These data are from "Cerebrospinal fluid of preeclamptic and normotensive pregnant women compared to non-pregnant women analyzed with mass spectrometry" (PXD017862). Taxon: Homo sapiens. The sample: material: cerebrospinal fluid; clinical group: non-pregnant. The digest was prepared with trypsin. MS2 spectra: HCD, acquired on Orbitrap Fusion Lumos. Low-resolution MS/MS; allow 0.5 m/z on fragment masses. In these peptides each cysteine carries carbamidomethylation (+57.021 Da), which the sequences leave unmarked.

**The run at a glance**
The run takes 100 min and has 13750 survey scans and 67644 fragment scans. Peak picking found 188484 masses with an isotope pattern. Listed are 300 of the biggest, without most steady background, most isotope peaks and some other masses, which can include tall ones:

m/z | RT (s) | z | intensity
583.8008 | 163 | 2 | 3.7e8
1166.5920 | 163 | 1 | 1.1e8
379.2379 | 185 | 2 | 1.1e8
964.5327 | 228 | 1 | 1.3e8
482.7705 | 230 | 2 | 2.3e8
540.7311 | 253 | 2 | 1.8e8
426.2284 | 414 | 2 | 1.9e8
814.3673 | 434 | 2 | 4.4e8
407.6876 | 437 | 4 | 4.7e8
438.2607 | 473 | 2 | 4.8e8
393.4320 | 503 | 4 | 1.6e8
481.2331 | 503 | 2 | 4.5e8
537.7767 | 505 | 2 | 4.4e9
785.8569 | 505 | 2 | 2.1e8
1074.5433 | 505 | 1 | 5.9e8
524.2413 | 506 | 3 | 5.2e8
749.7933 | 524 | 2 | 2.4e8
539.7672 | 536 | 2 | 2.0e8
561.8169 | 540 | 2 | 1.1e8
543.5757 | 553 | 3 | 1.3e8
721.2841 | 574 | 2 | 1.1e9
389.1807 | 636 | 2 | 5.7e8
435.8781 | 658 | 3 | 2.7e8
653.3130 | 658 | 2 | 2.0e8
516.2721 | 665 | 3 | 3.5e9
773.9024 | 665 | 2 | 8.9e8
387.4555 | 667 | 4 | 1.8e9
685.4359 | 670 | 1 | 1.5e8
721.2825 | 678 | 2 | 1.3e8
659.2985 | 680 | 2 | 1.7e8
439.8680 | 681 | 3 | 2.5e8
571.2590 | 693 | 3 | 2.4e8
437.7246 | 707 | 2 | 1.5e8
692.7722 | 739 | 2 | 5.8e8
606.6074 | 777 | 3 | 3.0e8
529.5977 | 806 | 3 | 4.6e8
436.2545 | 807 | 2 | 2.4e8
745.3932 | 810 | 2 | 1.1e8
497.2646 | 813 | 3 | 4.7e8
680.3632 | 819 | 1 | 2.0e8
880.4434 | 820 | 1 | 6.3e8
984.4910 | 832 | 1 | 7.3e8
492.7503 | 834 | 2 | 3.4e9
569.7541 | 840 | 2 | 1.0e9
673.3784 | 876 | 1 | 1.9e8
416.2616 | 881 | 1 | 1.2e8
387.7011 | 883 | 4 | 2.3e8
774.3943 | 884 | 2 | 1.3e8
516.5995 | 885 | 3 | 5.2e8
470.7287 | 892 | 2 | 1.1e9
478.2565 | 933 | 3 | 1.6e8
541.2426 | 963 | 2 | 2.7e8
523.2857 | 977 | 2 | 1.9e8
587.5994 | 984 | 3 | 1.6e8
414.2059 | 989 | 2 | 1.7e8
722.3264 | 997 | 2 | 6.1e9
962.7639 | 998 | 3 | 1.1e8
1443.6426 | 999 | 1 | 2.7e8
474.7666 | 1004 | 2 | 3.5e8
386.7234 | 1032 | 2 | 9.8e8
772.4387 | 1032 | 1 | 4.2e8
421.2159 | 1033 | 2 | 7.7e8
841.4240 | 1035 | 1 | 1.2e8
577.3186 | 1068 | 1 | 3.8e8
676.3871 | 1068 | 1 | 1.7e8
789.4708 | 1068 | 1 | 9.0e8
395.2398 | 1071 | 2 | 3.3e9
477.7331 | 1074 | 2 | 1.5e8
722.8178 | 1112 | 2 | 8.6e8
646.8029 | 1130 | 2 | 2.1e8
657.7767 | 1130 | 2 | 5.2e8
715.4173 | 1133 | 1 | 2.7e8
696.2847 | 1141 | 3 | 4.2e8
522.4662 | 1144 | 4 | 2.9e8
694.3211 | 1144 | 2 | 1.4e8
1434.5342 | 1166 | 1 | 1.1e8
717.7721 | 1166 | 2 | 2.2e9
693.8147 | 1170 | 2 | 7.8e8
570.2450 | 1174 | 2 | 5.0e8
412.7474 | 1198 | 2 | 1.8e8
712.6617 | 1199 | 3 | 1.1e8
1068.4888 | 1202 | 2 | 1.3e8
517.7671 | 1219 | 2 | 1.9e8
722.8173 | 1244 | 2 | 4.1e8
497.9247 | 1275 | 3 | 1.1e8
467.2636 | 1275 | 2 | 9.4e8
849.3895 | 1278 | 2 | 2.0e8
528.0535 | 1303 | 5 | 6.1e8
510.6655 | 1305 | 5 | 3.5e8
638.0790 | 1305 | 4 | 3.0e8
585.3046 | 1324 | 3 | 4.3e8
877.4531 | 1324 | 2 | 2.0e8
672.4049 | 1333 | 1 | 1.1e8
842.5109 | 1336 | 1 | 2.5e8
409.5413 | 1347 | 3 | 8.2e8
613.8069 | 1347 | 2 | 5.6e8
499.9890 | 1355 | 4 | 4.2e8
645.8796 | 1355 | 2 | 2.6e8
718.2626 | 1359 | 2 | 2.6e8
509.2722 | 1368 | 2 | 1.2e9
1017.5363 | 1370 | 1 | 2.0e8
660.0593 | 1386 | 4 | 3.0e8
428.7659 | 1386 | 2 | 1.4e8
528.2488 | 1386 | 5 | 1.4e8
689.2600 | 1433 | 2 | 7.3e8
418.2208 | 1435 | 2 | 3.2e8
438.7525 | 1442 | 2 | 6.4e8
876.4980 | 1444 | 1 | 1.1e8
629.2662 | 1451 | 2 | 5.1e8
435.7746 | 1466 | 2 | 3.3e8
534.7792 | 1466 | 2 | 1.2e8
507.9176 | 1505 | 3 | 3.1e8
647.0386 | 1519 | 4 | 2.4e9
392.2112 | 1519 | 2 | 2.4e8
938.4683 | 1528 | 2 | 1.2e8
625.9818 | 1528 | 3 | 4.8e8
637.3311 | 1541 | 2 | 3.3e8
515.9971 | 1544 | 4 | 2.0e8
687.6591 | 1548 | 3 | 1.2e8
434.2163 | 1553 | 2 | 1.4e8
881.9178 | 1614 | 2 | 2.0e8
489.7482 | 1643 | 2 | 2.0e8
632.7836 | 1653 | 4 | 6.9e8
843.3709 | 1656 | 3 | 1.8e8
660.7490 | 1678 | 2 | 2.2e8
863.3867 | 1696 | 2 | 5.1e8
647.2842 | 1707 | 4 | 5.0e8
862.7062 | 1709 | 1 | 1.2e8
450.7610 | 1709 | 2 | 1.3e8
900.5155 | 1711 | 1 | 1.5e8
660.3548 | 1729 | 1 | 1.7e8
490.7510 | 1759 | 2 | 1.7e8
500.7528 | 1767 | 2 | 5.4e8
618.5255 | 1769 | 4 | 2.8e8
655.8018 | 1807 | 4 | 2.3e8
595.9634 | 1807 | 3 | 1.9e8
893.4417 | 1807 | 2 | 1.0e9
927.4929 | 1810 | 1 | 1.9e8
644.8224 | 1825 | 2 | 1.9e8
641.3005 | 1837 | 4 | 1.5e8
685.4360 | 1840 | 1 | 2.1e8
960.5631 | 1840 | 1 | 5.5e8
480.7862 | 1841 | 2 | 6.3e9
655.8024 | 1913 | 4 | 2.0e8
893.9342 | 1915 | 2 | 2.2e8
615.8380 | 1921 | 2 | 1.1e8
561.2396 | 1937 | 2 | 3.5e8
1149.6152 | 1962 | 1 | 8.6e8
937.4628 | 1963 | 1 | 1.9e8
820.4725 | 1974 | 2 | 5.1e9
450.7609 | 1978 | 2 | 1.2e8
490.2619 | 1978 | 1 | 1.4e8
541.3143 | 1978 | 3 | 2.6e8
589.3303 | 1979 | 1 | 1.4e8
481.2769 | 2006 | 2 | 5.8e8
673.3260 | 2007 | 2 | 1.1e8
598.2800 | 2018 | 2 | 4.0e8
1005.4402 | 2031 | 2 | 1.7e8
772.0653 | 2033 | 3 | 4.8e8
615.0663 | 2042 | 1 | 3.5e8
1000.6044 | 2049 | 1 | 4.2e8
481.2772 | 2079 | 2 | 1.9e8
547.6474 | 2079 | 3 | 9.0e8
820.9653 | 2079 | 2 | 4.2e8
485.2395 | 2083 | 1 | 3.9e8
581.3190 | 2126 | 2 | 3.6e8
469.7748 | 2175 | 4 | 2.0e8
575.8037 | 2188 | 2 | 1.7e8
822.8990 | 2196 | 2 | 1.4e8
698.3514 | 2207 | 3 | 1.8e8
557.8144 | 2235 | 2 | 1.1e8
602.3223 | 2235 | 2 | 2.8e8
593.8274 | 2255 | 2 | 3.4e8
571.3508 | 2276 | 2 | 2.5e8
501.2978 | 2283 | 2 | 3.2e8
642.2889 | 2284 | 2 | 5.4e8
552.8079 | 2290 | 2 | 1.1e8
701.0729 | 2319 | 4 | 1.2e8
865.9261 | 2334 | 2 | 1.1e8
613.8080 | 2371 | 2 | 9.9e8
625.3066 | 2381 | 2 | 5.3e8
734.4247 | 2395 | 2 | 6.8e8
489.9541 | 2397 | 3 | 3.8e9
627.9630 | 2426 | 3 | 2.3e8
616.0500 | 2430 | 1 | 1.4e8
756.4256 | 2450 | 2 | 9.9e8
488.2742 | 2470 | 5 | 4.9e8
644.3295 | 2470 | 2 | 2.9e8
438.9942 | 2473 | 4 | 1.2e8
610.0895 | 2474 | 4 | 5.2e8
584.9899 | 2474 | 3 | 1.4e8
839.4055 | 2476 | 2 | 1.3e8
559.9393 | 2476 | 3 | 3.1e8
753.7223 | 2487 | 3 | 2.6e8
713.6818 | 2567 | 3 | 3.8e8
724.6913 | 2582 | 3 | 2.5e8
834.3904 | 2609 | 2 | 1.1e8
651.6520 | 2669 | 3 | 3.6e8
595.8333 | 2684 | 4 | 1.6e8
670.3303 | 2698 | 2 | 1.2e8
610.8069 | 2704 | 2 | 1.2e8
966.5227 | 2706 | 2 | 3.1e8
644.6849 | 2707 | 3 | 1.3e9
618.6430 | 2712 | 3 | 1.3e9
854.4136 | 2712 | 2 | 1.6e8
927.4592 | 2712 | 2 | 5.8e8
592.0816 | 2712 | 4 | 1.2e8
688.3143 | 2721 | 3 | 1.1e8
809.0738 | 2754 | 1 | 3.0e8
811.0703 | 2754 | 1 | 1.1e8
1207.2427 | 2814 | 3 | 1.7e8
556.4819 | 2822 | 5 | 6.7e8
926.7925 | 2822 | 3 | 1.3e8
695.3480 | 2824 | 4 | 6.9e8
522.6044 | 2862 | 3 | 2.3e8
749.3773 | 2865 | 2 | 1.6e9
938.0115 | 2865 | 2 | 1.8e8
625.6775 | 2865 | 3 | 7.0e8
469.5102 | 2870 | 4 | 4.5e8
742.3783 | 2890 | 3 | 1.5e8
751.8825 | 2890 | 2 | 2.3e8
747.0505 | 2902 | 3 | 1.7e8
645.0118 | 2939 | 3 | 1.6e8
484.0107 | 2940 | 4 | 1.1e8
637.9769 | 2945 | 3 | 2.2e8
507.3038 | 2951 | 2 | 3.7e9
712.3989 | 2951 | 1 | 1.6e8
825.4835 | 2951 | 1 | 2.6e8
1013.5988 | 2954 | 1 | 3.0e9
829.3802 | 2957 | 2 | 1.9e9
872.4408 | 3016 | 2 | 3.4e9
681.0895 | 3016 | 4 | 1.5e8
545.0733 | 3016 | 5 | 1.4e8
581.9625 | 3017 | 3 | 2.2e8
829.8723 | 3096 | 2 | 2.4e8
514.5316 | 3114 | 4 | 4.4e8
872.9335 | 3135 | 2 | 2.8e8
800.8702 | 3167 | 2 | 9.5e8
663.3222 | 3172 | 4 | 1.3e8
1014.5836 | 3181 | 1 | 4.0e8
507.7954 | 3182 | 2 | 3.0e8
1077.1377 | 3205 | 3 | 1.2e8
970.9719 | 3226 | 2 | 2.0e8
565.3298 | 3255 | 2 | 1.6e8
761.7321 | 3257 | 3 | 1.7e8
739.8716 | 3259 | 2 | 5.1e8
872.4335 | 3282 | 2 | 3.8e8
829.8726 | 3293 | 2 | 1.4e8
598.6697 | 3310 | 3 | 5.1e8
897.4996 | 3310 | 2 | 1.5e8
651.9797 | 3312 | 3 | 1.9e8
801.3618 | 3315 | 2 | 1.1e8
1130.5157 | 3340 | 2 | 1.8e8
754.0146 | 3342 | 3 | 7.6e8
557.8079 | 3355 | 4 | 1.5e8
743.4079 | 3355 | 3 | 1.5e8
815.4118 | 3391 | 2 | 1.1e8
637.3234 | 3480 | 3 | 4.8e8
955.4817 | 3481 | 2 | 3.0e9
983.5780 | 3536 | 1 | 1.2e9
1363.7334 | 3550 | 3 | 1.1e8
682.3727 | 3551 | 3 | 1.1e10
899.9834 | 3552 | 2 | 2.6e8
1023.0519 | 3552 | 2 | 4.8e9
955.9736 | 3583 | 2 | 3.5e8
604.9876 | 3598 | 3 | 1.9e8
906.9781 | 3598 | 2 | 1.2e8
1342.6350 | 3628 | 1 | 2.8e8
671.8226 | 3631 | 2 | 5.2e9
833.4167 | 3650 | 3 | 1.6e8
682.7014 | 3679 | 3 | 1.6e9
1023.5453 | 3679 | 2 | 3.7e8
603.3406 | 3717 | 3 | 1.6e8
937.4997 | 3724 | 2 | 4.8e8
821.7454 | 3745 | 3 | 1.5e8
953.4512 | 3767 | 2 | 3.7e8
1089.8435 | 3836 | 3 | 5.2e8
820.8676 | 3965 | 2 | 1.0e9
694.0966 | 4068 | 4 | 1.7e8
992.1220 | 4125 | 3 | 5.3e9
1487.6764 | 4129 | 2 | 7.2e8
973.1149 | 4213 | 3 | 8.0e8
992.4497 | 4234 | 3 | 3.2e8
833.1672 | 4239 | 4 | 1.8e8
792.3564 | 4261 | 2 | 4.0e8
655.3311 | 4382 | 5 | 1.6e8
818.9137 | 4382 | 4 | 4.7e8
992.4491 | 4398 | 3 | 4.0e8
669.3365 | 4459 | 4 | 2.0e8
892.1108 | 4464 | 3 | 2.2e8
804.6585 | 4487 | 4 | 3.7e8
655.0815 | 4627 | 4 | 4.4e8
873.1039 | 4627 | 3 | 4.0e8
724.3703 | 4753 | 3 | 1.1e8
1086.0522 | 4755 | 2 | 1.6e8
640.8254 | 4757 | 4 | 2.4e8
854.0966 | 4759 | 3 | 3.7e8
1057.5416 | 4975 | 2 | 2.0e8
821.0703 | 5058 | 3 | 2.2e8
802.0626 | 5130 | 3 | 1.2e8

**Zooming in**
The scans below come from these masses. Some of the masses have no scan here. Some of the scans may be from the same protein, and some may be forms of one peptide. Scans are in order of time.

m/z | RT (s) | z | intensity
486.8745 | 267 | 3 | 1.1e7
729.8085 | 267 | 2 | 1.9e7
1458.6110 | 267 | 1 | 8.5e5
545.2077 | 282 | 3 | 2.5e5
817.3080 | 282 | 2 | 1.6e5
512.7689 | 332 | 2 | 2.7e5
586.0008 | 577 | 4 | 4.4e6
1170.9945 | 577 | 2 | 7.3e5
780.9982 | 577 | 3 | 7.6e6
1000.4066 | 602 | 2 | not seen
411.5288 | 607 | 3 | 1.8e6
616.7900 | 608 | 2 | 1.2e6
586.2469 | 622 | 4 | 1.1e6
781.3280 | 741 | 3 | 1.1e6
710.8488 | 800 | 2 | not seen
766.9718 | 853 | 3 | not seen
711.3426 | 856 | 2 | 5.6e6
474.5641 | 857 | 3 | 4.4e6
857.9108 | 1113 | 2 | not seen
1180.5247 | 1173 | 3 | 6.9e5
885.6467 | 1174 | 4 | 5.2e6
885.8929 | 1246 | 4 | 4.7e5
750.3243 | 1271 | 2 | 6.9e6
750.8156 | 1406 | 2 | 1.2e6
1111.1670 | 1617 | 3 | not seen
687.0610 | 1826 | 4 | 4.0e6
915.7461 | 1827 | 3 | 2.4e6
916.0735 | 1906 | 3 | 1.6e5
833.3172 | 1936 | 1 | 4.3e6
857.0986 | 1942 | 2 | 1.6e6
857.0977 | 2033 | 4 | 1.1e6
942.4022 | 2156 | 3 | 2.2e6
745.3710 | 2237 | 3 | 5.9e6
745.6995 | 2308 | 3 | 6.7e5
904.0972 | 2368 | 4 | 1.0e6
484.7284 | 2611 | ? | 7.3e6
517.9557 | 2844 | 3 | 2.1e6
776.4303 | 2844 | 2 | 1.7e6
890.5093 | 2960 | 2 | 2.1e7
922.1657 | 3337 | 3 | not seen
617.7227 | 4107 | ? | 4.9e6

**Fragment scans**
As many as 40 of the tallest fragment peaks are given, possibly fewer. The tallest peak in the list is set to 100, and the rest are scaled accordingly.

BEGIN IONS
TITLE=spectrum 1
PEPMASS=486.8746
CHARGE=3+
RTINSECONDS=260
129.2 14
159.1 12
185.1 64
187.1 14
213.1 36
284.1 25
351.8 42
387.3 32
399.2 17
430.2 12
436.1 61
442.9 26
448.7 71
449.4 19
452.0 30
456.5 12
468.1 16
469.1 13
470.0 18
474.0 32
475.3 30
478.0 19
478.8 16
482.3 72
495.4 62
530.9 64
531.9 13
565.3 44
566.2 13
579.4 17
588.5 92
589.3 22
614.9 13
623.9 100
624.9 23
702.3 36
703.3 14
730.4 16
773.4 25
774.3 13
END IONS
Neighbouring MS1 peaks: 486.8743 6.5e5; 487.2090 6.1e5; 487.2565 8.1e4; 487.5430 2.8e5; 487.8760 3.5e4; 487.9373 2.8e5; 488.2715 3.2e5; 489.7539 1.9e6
Call: DPADASEAHESSSR
Conf.: 0.99
Ions assigned: 436.1 -> y4 | 565.3 -> y5 | 702.3 -> y6 | 351.8 -> y6++ | 773.4 -> y7 | 387.3 -> y7++ | 452.0 -> y8++ | 495.4 -> y9++ | 530.9 -> y10++ | 588.5 -> y11++ | 623.9 -> y12++ | 448.7 -> y13+++ | 213.1 -> b2 | 284.1 -> b3 | 399.2 -> b4 | 579.4 -> y11-H2O++ | 614.9 -> y12-H2O++ | 185.1 -> a2 | 566.2 -> y5 13C | 703.3 -> y6 13C | 774.3 -> y7 13C

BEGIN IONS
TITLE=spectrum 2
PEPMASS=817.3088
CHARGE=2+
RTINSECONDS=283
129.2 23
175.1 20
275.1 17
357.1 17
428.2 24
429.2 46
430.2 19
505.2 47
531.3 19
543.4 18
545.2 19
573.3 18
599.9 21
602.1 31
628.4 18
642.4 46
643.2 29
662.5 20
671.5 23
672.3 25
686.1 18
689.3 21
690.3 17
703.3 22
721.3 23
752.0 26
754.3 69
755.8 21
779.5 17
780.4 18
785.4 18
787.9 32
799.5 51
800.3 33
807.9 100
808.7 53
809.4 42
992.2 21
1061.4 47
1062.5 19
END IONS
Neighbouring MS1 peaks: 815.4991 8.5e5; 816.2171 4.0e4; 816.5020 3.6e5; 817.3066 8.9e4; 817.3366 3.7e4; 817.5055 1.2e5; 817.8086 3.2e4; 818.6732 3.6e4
Call: MCSGHGSCDHGICR
Conf.: 0.99
Ions assigned: 175.1 -> y1 | 505.2 -> y4 | 642.4 -> y5 | 1061.4 -> y9 | 531.3 -> y9++ | 599.9 -> y10++ | 628.4 -> y11++ | 752.0 -> y13++ | 573.3 -> b5 | 992.2 -> b9 | 545.2 -> a5 | 807.9 -> prec-H2O++ | 1062.5 -> y9 13C

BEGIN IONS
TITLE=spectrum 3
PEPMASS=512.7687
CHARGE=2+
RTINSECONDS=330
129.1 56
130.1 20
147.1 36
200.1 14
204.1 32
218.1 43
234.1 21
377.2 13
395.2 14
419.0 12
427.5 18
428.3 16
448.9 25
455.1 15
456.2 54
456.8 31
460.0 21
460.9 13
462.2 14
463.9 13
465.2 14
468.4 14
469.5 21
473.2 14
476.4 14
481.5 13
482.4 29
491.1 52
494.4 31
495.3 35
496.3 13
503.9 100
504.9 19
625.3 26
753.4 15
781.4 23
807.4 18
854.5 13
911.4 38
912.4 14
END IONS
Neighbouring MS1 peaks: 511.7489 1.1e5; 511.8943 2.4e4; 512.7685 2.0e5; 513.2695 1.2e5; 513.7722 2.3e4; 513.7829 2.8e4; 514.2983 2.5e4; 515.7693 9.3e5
Call: IGTKYN[Deamidated]EAK
Conf.: 0.90
Ions assigned: 147.1 -> y1 | 218.1 -> y2 | 462.2 -> y4 | 625.3 -> y5 | 753.4 -> y6 | 377.2 -> y6++ | 854.5 -> y7 | 911.4 -> y8 | 456.2 -> y8++ | 807.4 -> b7 | 129.1 -> y1-H2O | 200.1 -> y2-H2O | 503.9 -> prec-H2O++ | 912.4 -> y8 13C

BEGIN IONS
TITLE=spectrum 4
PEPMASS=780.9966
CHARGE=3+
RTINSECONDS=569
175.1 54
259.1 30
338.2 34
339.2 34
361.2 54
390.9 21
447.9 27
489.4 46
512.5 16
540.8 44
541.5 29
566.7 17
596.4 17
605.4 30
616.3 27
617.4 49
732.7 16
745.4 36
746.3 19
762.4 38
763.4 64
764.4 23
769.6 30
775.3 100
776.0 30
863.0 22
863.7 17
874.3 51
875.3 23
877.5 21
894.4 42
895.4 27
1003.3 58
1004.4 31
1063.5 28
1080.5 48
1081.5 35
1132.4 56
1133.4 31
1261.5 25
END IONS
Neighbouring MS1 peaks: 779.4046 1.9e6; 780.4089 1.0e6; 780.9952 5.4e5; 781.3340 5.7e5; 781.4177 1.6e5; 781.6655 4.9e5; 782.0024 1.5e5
Call: SQREDEEEEEGENYQKGER
Conf.: 0.99
Ions assigned: 175.1 -> y1 | 361.2 -> y3 | 489.4 -> y4 | 617.4 -> y5 | 390.9 -> y6++ | 894.4 -> y7 | 447.9 -> y7++ | 512.5 -> y8++ | 1080.5 -> y9 | 540.8 -> y9++ | 605.4 -> y10++ | 863.7 -> y14++ | 1063.5 -> y17++ | 616.3 -> b5 | 745.4 -> b6 | 874.3 -> b7 | 1003.3 -> b8 | 1132.4 -> b9 | 566.7 -> b9++ | 1261.5 -> b10 | 863.0 -> b14++ | 763.4 -> y6-NH3 | 877.5 -> y7-NH3 | 596.4 -> y10-H2O++ | 775.3 -> prec-H2O+++ | 746.3 -> b6 13C | 764.4 -> y6-NH3 13C | 875.3 -> b7 13C | 895.4 -> y7 13C | 1004.4 -> b8 13C | 1081.5 -> y9 13C | 1133.4 -> b9 13C

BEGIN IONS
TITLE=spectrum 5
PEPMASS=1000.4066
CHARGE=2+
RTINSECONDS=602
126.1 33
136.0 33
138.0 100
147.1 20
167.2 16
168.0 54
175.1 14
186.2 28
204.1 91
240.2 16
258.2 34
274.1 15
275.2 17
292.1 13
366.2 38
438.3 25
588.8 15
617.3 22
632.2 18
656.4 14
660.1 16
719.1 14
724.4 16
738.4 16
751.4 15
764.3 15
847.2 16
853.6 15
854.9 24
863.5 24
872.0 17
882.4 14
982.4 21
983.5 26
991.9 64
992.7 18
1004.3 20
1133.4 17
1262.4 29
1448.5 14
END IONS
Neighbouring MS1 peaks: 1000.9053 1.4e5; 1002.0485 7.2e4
Call: SQ[Deamidated]REDEEEEEGENYQK
Conf.: 0.90
Ions assigned: 147.1 -> y1 | 275.2 -> y2 | 438.3 -> y3 | 738.4 -> y6 | 617.3 -> b5 | 1004.3 -> b8 | 1133.4 -> b9 | 1262.4 -> b10 | 1448.5 -> b12 | 863.5 -> b14++ | 258.2 -> y2-NH3 | 991.9 -> prec-H2O++ | 136.0 -> imm(Y)

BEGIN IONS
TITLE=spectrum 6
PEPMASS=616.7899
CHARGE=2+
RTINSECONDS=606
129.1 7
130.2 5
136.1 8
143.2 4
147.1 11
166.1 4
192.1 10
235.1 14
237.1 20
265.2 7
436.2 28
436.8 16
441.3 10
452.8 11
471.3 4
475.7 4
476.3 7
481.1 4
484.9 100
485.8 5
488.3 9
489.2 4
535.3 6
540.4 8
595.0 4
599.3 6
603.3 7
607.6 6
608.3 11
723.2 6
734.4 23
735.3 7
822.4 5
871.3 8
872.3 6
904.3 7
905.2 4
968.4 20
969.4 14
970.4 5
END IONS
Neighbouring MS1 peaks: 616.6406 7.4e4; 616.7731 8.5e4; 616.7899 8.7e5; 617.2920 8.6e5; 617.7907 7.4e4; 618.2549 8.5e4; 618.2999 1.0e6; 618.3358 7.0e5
Call: YTPHMDNQVK
Conf.: 0.99
Ions assigned: 147.1 -> y1 | 488.3 -> y4 | 603.3 -> y5 | 734.4 -> y6 | 871.3 -> y7 | 436.2 -> y7++ | 968.4 -> y8 | 484.9 -> y8++ | 265.2 -> b2 | 129.1 -> y1-H2O | 481.1 -> b4-H2O | 237.1 -> a2 | 489.2 -> y4 13C | 735.3 -> y6 13C | 872.3 -> y7 13C

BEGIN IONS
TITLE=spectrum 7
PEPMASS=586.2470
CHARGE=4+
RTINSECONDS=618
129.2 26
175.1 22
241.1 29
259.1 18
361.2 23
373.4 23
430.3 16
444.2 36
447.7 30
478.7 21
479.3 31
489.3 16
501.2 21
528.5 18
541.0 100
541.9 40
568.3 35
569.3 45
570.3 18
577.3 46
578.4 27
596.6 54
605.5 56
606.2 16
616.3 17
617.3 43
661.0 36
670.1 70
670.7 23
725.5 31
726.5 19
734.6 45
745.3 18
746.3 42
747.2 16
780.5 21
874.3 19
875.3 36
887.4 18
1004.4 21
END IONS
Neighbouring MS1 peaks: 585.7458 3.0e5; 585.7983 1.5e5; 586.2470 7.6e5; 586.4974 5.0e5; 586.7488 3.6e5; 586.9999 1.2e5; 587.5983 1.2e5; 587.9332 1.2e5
Relative to scan 4, the neutral mass is about 0.99 Da heavier. The peaks in common include that scan's y1, y3, y4, y5, y7++, y9++ and y10++.
Call: SQ[Deamidated]REDEEEEEGENYQKGER
Conf.: 0.70
Ions assigned: 175.1 -> y1 | 361.2 -> y3 | 489.3 -> y4 | 617.3 -> y5 | 780.5 -> y6 | 447.7 -> y7++ | 541.0 -> y9++ | 605.5 -> y10++ | 670.1 -> y11++ | 734.6 -> y12++ | 373.4 -> b3 | 746.3 -> b6 | 875.3 -> b7 | 1004.4 -> b8 | 747.2 -> b6 13C

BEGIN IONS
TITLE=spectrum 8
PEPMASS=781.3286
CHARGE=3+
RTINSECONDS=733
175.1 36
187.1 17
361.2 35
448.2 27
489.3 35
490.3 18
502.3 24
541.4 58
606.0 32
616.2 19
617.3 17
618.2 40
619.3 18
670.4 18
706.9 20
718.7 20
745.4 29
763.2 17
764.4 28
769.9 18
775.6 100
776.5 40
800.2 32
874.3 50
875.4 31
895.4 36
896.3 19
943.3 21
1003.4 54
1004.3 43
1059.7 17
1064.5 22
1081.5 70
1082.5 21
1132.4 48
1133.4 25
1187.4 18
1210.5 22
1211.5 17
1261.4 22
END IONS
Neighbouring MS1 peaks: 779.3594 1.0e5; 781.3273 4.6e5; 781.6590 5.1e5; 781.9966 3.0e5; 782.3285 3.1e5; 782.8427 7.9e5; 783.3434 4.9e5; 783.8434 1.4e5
Relative to scan 4, this peptide measures about 1.00 Da heavier. Shared peaks include that scan's b7, b8, b9, b10, y1, y3, y4 and y7++.
Call: SQREDEEEEEGENYQ[Deamidated]KGER
Conf.: 0.85
Alternatives: SQREDEEEEEGEN[Deamidated]YQKGER (0.10)
The fragments leave the site open.
Ions assigned (top candidate): 175.1 -> y1 | 361.2 -> y3 | 489.3 -> y4 | 618.2 -> y5 | 895.4 -> y7 | 448.2 -> y7++ | 1081.5 -> y9 | 541.4 -> y9++ | 1210.5 -> y10 | 606.0 -> y10++ | 670.4 -> y11++ | 616.2 -> b5 | 745.4 -> b6 | 874.3 -> b7 | 1003.4 -> b8 | 502.3 -> b8++ | 1132.4 -> b9 | 1261.4 -> b10 | 764.4 -> y6-NH3 | 775.6 -> prec-H2O+++ | 619.3 -> y5 13C | 875.4 -> b7 13C | 896.3 -> y7 13C | 1004.3 -> b8 13C | 1082.5 -> y9 13C | 1133.4 -> b9 13C | 1211.5 -> y10 13C

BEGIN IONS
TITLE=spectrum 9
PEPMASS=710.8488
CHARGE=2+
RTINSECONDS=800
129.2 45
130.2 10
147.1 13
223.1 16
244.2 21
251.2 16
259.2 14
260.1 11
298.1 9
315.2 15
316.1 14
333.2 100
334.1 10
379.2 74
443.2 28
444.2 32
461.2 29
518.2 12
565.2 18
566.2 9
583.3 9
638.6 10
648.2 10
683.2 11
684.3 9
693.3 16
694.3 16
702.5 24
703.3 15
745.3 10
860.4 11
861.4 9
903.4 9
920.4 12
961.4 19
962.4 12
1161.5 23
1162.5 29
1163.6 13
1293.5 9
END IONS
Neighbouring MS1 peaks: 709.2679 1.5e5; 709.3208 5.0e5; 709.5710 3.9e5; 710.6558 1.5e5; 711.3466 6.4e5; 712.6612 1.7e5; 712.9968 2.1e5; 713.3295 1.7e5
Call: KMTVTDQVNCPK
Conf.: 0.99
Ions assigned: 147.1 -> y1 | 244.2 -> y2 | 518.2 -> y4 | 745.3 -> y6 | 860.4 -> y7 | 961.4 -> y8 | 1161.5 -> y10 | 260.1 -> b2 | 903.4 -> b8 | 129.2 -> y1-H2O | 443.2 -> b4-NH3 | 333.2 -> a3 | 962.4 -> y8 13C

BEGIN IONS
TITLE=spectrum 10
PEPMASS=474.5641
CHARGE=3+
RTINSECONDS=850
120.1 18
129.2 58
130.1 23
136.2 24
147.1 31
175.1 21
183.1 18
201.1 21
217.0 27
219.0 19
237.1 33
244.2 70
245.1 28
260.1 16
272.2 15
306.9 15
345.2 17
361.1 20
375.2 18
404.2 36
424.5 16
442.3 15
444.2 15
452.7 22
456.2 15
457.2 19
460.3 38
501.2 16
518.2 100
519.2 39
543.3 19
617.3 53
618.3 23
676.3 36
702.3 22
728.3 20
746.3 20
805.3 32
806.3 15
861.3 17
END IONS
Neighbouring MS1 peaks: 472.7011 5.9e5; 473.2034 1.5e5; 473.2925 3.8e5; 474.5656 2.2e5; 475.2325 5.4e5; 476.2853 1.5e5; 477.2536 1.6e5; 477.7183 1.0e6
Relative to scan 9, the neutral mass is about 0.99 Da heavier. The peaks in common include scan 9's b2, y1, y2 and y4.
Call: KMTVTDQ[Deamidated]VNCPK
Conf.: 0.95
Ions assigned: 147.1 -> y1 | 244.2 -> y2 | 404.2 -> y3 | 518.2 -> y4 | 617.3 -> y5 | 746.3 -> y6 | 861.3 -> y7 | 260.1 -> b2 | 361.1 -> b3 | 460.3 -> b4 | 676.3 -> b6 | 805.3 -> b7 | 452.7 -> b8++ | 129.2 -> y1-H2O | 442.3 -> b4-H2O | 543.3 -> b5-H2O | 444.2 -> b8-NH3++ or b8-H2O++ | 519.2 -> y4 13C | 618.3 -> y5 13C | 806.3 -> b7 13C

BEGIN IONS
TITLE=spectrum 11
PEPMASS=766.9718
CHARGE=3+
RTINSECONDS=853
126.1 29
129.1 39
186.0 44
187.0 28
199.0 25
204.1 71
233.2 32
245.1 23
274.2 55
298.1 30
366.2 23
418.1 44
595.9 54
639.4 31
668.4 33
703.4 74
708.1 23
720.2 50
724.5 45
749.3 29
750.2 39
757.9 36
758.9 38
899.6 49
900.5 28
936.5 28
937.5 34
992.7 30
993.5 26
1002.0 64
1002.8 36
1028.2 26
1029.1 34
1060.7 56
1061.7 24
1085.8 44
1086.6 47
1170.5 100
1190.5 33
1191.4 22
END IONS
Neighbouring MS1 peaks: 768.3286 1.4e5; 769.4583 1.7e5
Call: EDAGEYECHASNSQ[Deamidated]GQ[Deamidated]ASASAK
Conf.: 0.75
Alternatives: EDAGEYECHASN[Deamidated]SQGQ[Deamidated]ASASAK (0.10)
The fragments leave the site open.
Ions assigned (top candidate): 720.2 -> y8 | 936.5 -> y10 | 899.6 -> y17++ | 992.7 -> y19++ | 1028.2 -> y20++ | 1085.8 -> y21++ | 245.1 -> b2 | 129.1 -> y1-H2O | 298.1 -> b3-H2O

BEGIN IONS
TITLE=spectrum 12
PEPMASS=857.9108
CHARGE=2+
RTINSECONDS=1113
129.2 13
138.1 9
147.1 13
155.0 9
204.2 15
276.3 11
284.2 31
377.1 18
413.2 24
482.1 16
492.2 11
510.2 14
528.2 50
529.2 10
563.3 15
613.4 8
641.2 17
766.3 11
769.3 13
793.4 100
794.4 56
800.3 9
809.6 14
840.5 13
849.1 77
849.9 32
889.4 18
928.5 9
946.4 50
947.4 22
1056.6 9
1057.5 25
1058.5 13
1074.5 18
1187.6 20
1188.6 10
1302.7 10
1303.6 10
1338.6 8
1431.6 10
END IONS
Call: PGEEDIQGPTKADTEK
Conf.: 0.99
Ions assigned: 147.1 -> y1 | 276.3 -> y2 | 377.1 -> y3 | 492.2 -> y4 | 563.3 -> y5 | 889.4 -> y8 | 946.4 -> y9 | 1074.5 -> y10 | 1187.6 -> y11 | 1302.7 -> y12 | 1431.6 -> y13 | 809.6 -> y15++ | 155.0 -> b2 | 284.2 -> b3 | 413.2 -> b4 | 528.2 -> b5 | 641.2 -> b6 | 769.3 -> b7 | 1338.6 -> b13 | 129.2 -> y1-H2O | 928.5 -> y9-H2O | 1056.6 -> y10-H2O | 1057.5 -> y10-NH3 | 800.3 -> y15-H2O++ | 510.2 -> b5-H2O | 613.4 -> a6 | 849.1 -> prec-H2O++ | 529.2 -> b5 13C | 947.4 -> y9 13C | 1058.5 -> y10-NH3 13C | 1188.6 -> y11 13C

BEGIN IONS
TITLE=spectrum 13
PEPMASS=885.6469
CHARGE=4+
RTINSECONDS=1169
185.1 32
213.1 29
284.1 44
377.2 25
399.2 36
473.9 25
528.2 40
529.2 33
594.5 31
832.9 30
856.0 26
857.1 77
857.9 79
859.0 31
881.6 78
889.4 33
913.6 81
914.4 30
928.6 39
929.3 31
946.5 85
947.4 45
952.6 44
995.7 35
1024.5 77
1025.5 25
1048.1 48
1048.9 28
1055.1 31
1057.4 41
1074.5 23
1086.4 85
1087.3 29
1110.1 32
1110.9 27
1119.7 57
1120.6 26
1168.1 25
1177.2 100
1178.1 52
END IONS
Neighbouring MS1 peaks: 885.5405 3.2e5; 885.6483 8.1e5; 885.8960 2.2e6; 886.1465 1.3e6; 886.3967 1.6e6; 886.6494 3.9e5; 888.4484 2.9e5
Compared with scan 12, the neutral mass is about 1824.75 Da heavier. Shared peaks include scan 12's y3, y8, y9 and y10.
Call: DPADASEAHESSSRGEAGAPGEEDIQGPTKADTEK
Conf.: 0.90
Ions assigned: 377.2 -> y3 | 889.4 -> y8 | 946.5 -> y9 | 473.9 -> y9++ | 1074.5 -> y10 | 594.5 -> y11++ | 857.9 -> y16++ | 928.6 -> y27+++ | 1048.1 -> y31+++ | 1086.4 -> y32+++ | 1110.1 -> y33+++ | 213.1 -> b2 | 284.1 -> b3 | 399.2 -> b4 | 913.6 -> b19++ | 1055.1 -> b22++ | 1119.7 -> b23++ | 1177.2 -> b24++ | 1168.1 -> b24-H2O++ | 185.1 -> a2 | 947.4 -> y9 13C

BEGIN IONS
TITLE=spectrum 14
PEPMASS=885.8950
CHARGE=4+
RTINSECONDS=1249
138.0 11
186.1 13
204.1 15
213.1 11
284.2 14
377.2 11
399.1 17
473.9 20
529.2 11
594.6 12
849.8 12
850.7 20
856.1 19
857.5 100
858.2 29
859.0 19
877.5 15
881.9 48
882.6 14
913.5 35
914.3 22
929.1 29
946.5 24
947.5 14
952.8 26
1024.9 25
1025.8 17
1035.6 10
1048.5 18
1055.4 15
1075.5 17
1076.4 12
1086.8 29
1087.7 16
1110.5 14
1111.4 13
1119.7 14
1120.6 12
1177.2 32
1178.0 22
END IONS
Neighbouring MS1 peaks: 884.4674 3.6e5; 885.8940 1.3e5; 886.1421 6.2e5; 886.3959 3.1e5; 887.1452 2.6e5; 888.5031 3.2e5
Call: DPADASEAHESSSRGEAGAPGEEDIQGPTKADTEK at M+1
Conf.: 0.55
Alternatives: DPADASEAHESSSRGEAGAPGEEDIQ[Deamidated]GPTKADTEK (0.25)
The 1 Da shift has two readings: isotope or deamidation.
Ions assigned (top candidate): 377.2 -> y3 | 946.5 -> y9 | 473.9 -> y9++ | 594.6 -> y11++ | 858.2 -> y16++ | 213.1 -> b2 | 284.2 -> b3 | 399.1 -> b4 | 1110.5 -> b11 | 849.8 -> b17++ | 913.5 -> b19++ | 1177.2 -> b24++ | 1055.4 -> b32+++ or b22++ | 1119.7 -> b23++ or y22-H2O++ | 947.5 -> y9 13C

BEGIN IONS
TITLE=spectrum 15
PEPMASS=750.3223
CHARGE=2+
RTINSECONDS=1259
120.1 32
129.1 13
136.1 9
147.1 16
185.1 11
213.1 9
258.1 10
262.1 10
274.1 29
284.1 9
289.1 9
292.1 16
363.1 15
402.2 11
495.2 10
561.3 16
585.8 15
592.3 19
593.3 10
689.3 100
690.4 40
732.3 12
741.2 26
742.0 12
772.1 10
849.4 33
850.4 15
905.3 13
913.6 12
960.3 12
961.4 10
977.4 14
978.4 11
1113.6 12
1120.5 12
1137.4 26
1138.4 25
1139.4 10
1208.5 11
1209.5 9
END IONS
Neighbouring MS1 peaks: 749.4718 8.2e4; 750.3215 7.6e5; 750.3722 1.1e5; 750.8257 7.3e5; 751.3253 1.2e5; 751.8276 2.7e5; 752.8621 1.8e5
Call: GSFACQCPPGYQK
Conf.: 0.99
Ions assigned: 147.1 -> y1 | 495.2 -> y4 | 592.3 -> y5 | 689.3 -> y6 | 849.4 -> y7 | 977.4 -> y8 | 1137.4 -> y9 | 1208.5 -> y10 | 292.1 -> b3 | 363.1 -> b4 | 129.1 -> y1-H2O | 258.1 -> y2-NH3 | 1120.5 -> y9-NH3 | 274.1 -> b3-H2O | 741.2 -> prec-H2O++ | 120.1 -> imm(F) | 136.1 -> imm(Y) | 593.3 -> y5 13C | 690.4 -> y6 13C | 850.4 -> y7 13C | 978.4 -> y8 13C | 1209.5 -> y10 13C

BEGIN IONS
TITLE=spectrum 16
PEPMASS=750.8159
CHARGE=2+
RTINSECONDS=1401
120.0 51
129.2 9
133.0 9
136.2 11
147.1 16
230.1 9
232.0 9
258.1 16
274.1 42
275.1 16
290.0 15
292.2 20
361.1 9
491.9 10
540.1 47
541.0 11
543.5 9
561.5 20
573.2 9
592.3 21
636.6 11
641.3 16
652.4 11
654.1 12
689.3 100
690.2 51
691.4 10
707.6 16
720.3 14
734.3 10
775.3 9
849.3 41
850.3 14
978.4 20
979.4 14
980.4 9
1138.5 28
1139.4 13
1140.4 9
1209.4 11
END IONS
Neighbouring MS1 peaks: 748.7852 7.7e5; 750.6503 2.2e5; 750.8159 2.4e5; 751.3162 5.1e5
Against scan 15, this peptide measures about 0.99 Da heavier. The peaks in common include scan 15's b3, y1, y5, y6 and y7.
Call: GSFACQ[Deamidated]CPPGYQK
Conf.: 0.98
Ions assigned: 147.1 -> y1 | 592.3 -> y5 | 689.3 -> y6 | 849.3 -> y7 | 978.4 -> y8 | 1138.5 -> y9 | 1209.4 -> y10 | 292.2 -> b3 | 652.4 -> b6 | 129.2 -> y1-H2O | 258.1 -> y2-NH3 | 274.1 -> b3-H2O | 120.0 -> imm(F) | 136.2 -> imm(Y) | 690.2 -> y6 13C | 850.3 -> y7 13C | 979.4 -> y8 13C | 1139.4 -> y9 13C

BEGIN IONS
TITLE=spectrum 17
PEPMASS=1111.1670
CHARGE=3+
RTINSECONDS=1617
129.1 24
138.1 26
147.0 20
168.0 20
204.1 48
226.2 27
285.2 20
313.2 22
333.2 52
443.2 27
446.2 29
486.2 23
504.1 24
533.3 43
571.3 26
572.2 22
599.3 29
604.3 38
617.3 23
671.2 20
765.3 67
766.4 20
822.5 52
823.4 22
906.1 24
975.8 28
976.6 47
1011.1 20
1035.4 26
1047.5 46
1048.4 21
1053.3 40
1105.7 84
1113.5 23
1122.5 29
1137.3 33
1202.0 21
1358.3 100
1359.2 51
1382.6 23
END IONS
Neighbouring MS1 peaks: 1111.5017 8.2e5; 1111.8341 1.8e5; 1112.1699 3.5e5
Call: SSQGGSLPSEEKGHPQEESEESNVSMASLGEK
Conf.: 0.90
Ions assigned: 333.2 -> y3 | 446.2 -> y4 | 533.3 -> y5 | 604.3 -> y6 | 822.5 -> y8 | 1122.5 -> y11 | 1137.3 -> y21++ | 1202.0 -> y22++ | 1358.3 -> y25++ | 906.1 -> y25+++ | 1053.3 -> y30+++ | 504.1 -> b6 | 617.3 -> b7 | 976.6 -> b19++ | 1105.7 -> b21++ | 129.1 -> y1-H2O | 486.2 -> b6-H2O | 599.3 -> b7-H2O | 147.0 -> y1 or a2 | 1035.4 -> y10 or y19-H2O++ | 823.4 -> y8 13C

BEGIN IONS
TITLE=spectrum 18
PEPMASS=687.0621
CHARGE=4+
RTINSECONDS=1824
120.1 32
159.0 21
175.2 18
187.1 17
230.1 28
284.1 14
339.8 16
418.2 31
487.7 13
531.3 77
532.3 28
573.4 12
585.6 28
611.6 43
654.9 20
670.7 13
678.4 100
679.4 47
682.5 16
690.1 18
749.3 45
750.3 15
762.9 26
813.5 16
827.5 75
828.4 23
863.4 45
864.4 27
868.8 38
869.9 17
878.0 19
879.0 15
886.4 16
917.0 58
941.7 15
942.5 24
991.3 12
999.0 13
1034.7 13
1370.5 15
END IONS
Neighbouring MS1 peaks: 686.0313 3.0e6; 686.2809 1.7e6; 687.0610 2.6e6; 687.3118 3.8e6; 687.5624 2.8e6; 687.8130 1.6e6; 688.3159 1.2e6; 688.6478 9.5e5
Call: GEDSSEEKHLEEPGETQNAFLNER
Conf.: 0.99
Ions assigned: 175.2 -> y1 | 418.2 -> y3 | 531.3 -> y4 | 678.4 -> y5 | 339.8 -> y5++ | 749.3 -> y6 | 863.4 -> y7 | 611.6 -> y10++ | 942.5 -> y16++ | 187.1 -> b2 | 1370.5 -> b12 | 762.9 -> b14++ | 827.5 -> b15++ | 878.0 -> b16++ | 585.6 -> b16+++ | 999.0 -> b18++ | 1034.7 -> b19++ | 690.1 -> b19+++ | 284.1 -> b3-H2O | 159.0 -> a2 | 120.1 -> imm(F) | 532.3 -> y4 13C | 679.4 -> y5 13C | 750.3 -> y6 13C | 864.4 -> y7 13C

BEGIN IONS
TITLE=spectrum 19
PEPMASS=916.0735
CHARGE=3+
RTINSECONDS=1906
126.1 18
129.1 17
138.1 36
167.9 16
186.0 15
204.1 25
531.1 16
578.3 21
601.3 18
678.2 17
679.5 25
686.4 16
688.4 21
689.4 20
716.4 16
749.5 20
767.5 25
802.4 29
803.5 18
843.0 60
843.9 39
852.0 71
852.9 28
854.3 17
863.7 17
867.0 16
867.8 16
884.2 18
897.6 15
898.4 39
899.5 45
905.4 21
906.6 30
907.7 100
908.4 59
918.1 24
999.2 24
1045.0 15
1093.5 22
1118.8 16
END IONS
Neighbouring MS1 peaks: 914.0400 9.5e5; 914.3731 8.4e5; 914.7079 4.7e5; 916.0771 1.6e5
Compared with scan 18, the neutral mass is about 0.98 Da heavier. Recurring here: that scan's y4, y5 and y6.
Call: GEDSSEEKHLEEPGETQ[Deamidated]NAFLNER
Conf.: 0.60
Alternatives: GEDSSEEKHLEEPGETQN[Deamidated]AFLNER (0.05)
The fragments leave the site open.
Ions assigned (top candidate): 531.1 -> y4 | 678.2 -> y5 | 749.5 -> y6 | 1093.5 -> y9 | 854.3 -> y22+++

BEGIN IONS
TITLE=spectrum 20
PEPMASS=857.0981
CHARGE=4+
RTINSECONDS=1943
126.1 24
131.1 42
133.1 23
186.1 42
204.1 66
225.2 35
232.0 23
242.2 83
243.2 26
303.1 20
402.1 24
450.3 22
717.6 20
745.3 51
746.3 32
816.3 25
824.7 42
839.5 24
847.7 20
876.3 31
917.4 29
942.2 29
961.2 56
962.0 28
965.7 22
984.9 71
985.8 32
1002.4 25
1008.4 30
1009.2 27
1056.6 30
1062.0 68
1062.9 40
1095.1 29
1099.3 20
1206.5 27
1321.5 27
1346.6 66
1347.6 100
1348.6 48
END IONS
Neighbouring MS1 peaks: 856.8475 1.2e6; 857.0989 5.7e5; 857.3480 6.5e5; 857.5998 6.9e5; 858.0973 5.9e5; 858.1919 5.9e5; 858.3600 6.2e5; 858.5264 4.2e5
Call: IQCAAGYEQSEHNVCQDIDECTAGTHN[Deamidated]CR at M+1
Conf.: 0.85
Ions assigned: 450.3 -> y3 | 745.3 -> y6 | 816.3 -> y7 | 917.4 -> y8 | 1206.5 -> y10 | 1321.5 -> y11 | 839.5 -> y14++ | 942.2 -> y23+++ | 961.2 -> y24+++ | 984.9 -> y25+++ | 1008.4 -> y26+++ | 1062.0 -> y27+++ | 242.2 -> b2 | 402.1 -> b3 | 225.2 -> b2-NH3 | 746.3 -> y6 13C

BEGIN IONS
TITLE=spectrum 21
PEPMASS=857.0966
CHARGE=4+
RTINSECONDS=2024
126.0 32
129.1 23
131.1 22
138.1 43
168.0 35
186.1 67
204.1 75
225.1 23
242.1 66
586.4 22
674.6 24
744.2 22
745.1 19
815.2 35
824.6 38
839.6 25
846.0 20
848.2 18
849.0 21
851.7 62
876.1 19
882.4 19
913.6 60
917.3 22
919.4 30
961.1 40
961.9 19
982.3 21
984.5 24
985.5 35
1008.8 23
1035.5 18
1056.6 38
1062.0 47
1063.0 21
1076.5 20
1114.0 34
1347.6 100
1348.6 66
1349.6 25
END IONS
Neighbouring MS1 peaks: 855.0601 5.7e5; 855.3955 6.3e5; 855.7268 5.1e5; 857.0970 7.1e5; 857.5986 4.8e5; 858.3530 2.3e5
Call: IQCAAGYEQSEHNVCQ[Deamidated]DIDECTAGTHNCR at M+1
Conf.: 0.80
Ions assigned: 168.0 -> y2++ | 586.4 -> y4 | 744.2 -> y6 | 815.2 -> y7 | 1076.5 -> y9 | 839.6 -> y14++ | 919.4 -> y15++ | 961.1 -> y24+++ | 1008.8 -> y26+++ | 1062.0 -> y27+++ | 242.1 -> b2 | 225.1 -> b2-NH3 or y3++

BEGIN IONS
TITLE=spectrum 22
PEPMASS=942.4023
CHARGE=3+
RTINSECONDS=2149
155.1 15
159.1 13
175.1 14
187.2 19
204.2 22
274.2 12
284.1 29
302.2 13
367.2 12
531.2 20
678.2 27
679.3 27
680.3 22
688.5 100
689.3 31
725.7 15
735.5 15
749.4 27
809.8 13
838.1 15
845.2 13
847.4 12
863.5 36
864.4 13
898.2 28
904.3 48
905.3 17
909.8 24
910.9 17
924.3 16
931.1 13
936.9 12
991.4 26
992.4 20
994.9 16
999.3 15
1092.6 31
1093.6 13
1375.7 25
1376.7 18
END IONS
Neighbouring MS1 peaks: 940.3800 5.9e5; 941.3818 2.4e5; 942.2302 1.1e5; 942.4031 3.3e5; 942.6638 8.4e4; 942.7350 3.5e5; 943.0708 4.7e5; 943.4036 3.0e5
Call: GEDS[Phospho]SEEKHLEEPGETQNAFLNER
Conf.: 0.45
Alternatives: GEDSS[Phospho]EEKHLEEPGETQNAFLNER (0.35)
The fragments leave the site open.
Ions assigned (top candidate): 175.1 -> y1 | 531.2 -> y4 | 678.2 -> y5 | 749.4 -> y6 | 863.5 -> y7 | 991.4 -> y8 | 1092.6 -> y9 | 1375.7 -> y12 | 688.5 -> y12++ | 187.2 -> b2 | 302.2 -> b3 | 284.1 -> b3-H2O | 924.3 -> b8-H2O | 159.1 -> a2 | 274.2 -> a3 | 725.7 -> b12++ or b13-H3PO4++ | 909.8 -> prec-H3PO4+++ | 864.4 -> y7 13C | 992.4 -> y8 13C | 1093.6 -> y9 13C | 1376.7 -> y12 13C

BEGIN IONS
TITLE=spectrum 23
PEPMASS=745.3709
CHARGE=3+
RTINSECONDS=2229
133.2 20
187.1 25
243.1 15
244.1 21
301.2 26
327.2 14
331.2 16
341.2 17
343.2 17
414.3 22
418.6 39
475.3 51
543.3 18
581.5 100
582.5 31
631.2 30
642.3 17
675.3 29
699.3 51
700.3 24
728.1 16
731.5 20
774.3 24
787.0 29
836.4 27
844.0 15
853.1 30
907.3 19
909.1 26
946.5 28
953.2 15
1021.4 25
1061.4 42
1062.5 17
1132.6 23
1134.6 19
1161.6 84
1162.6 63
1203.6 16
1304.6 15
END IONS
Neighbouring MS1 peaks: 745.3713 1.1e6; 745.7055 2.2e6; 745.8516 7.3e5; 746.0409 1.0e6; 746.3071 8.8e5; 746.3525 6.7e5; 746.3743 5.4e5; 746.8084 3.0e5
Call: LGCSLNQNSVPDIHGVEAPAR
Conf.: 0.99
Ions assigned: 343.2 -> y3 | 414.3 -> y4 | 543.3 -> y5 | 642.3 -> y6 | 699.3 -> y7 | 836.4 -> y8 | 418.6 -> y8++ | 475.3 -> y9++ | 1161.6 -> y11 | 581.5 -> y11++ | 631.2 -> y12++ | 731.5 -> y14++ | 909.1 -> y17++ | 1061.4 -> y20++ | 331.2 -> b3 | 1021.4 -> b20-H2O++ | 946.5 -> b18++ or a9 | 700.3 -> y7 13C | 1162.6 -> y11 13C

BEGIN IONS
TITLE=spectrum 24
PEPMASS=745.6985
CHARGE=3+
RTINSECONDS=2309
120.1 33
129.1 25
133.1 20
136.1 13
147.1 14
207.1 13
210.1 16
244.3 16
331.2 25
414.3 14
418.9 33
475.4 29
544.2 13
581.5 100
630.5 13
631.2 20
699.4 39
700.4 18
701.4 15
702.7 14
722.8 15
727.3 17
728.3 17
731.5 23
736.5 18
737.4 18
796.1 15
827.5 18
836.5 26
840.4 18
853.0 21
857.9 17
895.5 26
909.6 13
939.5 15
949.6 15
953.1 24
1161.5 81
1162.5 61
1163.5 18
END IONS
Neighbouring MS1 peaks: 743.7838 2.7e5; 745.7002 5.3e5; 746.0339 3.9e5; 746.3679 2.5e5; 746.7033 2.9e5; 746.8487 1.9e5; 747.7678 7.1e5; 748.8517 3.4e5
Against scan 23, the neutral mass is about 0.98 Da heavier. Recurring here: that scan's y7, y8, y8++, y9++, y11, y11++, y12++ and y14++.
Call: LGCSLNQ[Deamidated]NSVPDIHGVEAPAR
Conf.: 0.55
Alternatives: LGCSLNQN[Deamidated]SVPDIHGVEAPAR (0.20); LGCSLN[Deamidated]QNSVPDIHGVEAPAR (0.20)
The fragments leave the site open.
Ions assigned (top candidate): 414.3 -> y4 | 699.4 -> y7 | 836.5 -> y8 | 418.9 -> y8++ | 949.6 -> y9 | 475.4 -> y9++ | 1161.5 -> y11 | 581.5 -> y11++ | 631.2 -> y12++ | 731.5 -> y14++ | 796.1 -> y15++ | 853.0 -> y16++ | 909.6 -> y17++ | 953.1 -> y18++ | 331.2 -> b3 | 1162.5 -> y11 13C

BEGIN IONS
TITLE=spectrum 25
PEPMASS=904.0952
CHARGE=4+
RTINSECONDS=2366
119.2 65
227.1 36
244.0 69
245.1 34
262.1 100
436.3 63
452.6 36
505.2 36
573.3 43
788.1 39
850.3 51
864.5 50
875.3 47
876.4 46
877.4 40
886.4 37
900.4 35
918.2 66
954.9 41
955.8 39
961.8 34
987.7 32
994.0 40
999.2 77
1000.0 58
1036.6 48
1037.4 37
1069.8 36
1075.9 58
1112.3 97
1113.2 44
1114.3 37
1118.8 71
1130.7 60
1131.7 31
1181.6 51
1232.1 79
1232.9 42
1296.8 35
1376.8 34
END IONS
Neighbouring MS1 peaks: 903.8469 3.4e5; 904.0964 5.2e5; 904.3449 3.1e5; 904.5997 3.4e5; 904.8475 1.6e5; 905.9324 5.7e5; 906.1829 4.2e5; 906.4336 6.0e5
Call: TCQDINECETTN[Deamidated]ECREDEMCWNYHGGFR at M+1
Conf.: 0.85
Ions assigned: 436.3 -> y4 | 573.3 -> y5 | 850.3 -> y7 | 1036.6 -> y8 | 1181.6 -> y18++ | 788.1 -> y18+++ | 1232.1 -> y19++ | 1296.8 -> y20++ | 1376.8 -> y21++ | 918.2 -> y21+++ | 999.2 -> y23+++ | 262.1 -> b2 | 505.2 -> b4 | 1037.4 -> y8 13C

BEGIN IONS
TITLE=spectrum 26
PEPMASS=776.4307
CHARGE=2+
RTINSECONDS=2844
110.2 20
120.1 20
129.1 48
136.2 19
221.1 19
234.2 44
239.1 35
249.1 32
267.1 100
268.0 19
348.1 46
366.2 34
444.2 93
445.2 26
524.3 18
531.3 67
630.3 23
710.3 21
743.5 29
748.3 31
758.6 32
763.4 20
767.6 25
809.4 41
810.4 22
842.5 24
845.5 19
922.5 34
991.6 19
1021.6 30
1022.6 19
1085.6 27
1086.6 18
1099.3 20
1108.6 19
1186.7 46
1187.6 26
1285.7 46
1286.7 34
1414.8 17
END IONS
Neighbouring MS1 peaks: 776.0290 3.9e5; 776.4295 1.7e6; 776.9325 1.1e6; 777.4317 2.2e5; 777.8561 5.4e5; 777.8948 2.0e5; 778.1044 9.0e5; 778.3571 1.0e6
Call: HEVTGWVLVSPLSK
Conf.: 0.99
Ions assigned: 234.2 -> y2 | 444.2 -> y4 | 531.3 -> y5 | 630.3 -> y6 | 743.5 -> y7 | 842.5 -> y8 | 1085.6 -> y10 | 1186.7 -> y11 | 1285.7 -> y12 | 1414.8 -> y13 | 267.1 -> b2 | 366.2 -> b3 | 524.3 -> b5 | 710.3 -> b6 | 809.4 -> b7 | 922.5 -> b8 | 1021.6 -> b9 | 1108.6 -> b10 | 129.1 -> y1-H2O | 249.1 -> b2-H2O | 348.1 -> b3-H2O | 239.1 -> a2 | 767.6 -> prec-H2O++ | 445.2 -> y4 13C | 810.4 -> b7 13C | 1022.6 -> b9 13C | 1086.6 -> y10 13C | 1286.7 -> y12 13C

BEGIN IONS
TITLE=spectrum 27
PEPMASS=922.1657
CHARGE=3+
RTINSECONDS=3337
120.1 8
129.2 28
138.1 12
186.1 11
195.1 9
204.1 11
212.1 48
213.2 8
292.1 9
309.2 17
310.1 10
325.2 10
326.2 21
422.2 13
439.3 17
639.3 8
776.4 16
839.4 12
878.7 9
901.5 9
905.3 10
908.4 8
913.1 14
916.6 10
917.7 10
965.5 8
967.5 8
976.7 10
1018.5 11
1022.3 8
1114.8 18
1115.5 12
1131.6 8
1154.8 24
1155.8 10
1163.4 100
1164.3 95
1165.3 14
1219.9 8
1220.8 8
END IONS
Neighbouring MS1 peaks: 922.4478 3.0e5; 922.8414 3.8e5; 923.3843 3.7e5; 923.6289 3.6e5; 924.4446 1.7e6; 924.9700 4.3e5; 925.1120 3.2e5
Call: NPNLPPETVDSLKNILTSNNIDVKK at M+1
Conf.: 0.80
Alternatives: NPNLPPETVDSLKN[Deamidated]ILTSNNIDVKK (0.10)
The 1 Da shift has two readings: isotope or deamidation.
Ions assigned (top candidate): 138.1 -> y2++ | 917.7 -> y8 | 1018.5 -> y9 | 1131.6 -> y10 | 901.5 -> y16++ | 1114.8 -> y20++ | 1163.4 -> y21++ | 1219.9 -> y22++ | 212.1 -> b2 | 326.2 -> b3 | 439.3 -> b4 | 639.3 -> b12++ | 967.5 -> b18++ | 129.2 -> y1-H2O | 195.1 -> b2-NH3 | 309.2 -> b3-NH3 | 422.2 -> b4-NH3

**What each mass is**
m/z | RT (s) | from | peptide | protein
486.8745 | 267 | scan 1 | DPADASEAHESSSR | CHGB
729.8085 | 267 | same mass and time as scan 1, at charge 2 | DPADASEAHESSSR | CHGB
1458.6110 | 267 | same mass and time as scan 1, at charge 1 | DPADASEAHESSSR | CHGB
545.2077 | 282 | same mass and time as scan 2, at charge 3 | MCSGHGSCDHGICR | RELN
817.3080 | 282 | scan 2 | MCSGHGSCDHGICR | RELN
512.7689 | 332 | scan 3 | IGTKYN[Deamidated]EAK | PTPRZ1
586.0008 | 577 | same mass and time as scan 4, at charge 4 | SQREDEEEEEGENYQKGER | CHGB
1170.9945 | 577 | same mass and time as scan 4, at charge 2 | SQREDEEEEEGENYQKGER | CHGB
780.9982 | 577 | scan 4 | SQREDEEEEEGENYQKGER | CHGB
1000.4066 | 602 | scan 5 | SQ[Deamidated]REDEEEEEGENYQK | CHGB
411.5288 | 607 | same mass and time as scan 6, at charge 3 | YTPHMDNQVK | RELN
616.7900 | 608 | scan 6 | YTPHMDNQVK | RELN
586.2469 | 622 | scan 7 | SQ[Deamidated]REDEEEEEGENYQKGER (uncertain) | CHGB, if the peptide is right
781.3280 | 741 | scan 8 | SQREDEEEEEGENYQ[Deamidated]KGER (site uncertain) | CHGB
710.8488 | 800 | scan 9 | KMTVTDQVNCPK | APOD
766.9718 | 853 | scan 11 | EDAGEYECHASNSQ[Deamidated]GQ[Deamidated]ASASAK (site uncertain) | IGFBP7
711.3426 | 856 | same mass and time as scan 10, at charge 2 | KMTVTDQ[Deamidated]VNCPK | APOD
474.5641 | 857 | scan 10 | KMTVTDQ[Deamidated]VNCPK | APOD
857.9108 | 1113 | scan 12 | PGEEDIQGPTKADTEK | CHGB
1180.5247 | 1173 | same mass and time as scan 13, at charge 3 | DPADASEAHESSSRGEAGAPGEEDIQGPTKADTEK | CHGB
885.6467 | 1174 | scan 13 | DPADASEAHESSSRGEAGAPGEEDIQGPTKADTEK | CHGB
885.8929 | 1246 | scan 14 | DPADASEAHESSSRGEAGAPGEEDIQGPTKADTEK at M+1 (uncertain) | CHGB, if the peptide is right
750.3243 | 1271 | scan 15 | GSFACQCPPGYQK | EFEMP1
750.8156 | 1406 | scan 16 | GSFACQ[Deamidated]CPPGYQK | EFEMP1
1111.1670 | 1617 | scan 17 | SSQGGSLPSEEKGHPQEESEESNVSMASLGEK | CHGB
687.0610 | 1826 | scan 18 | GEDSSEEKHLEEPGETQNAFLNER | CHGB
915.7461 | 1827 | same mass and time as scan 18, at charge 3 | GEDSSEEKHLEEPGETQNAFLNER | CHGB
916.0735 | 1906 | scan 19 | GEDSSEEKHLEEPGETQ[Deamidated]NAFLNER (uncertain) | CHGB, if the peptide is right
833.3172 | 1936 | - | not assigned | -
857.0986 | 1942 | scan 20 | IQCAAGYEQSEHNVCQDIDECTAGTHN[Deamidated]CR at M+1 | EFEMP1
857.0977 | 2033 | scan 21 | IQCAAGYEQSEHNVCQ[Deamidated]DIDECTAGTHNCR at M+1 (uncertain) | EFEMP1, if the peptide is right
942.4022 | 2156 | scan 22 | GEDS[Phospho]SEEKHLEEPGETQNAFLNER (only a guess) | CHGB, if the peptide is right
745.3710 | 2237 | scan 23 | LGCSLNQNSVPDIHGVEAPAR | DAG1
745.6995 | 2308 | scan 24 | LGCSLNQ[Deamidated]NSVPDIHGVEAPAR (site uncertain) | DAG1
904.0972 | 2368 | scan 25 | TCQDINECETTN[Deamidated]ECREDEMCWNYHGGFR at M+1 | EFEMP1
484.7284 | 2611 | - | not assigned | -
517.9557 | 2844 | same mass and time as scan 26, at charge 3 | HEVTGWVLVSPLSK | IGFBP7
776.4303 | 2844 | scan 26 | HEVTGWVLVSPLSK | IGFBP7
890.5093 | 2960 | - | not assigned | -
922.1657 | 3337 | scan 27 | NPNLPPETVDSLKNILTSNNIDVKK at M+1 (uncertain) | APOD
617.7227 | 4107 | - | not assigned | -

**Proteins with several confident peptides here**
- Scans 1, 4, 5, 8, 12, 13, 17 and 18: 7 peptides of Secretogranin-1 (CHGB, P05060). These scans cover residues 88-122, 160-202 and 293-324 of its 677 residues. Scans 7, 14, 19 and 22 may belong here too.
- Scans 2 and 6: 2 peptides of Reelin (RELN, P78509). These scans cover residues 940-949 and 1036-1049 of its 3460 residues.
- Scans 9, 10 and 27: 2 peptides of Apolipoprotein D (APOD, P05090). These scans cover residues 152-187 of its 189 residues.
- Scans 11 and 26: 2 peptides of Insulin-like growth factor-binding protein 7 (IGFBP7, Q16270). These scans cover residues 227-262 of its 282 residues.
- Scans 15, 16, 20 and 25: 3 peptides of EGF-containing fibulin-like extracellular matrix protein 1 (EFEMP1, Q12805). These scans cover residues 157-185, 195-207 and 331-358 of its 493 residues. Scan 21 may belong here too.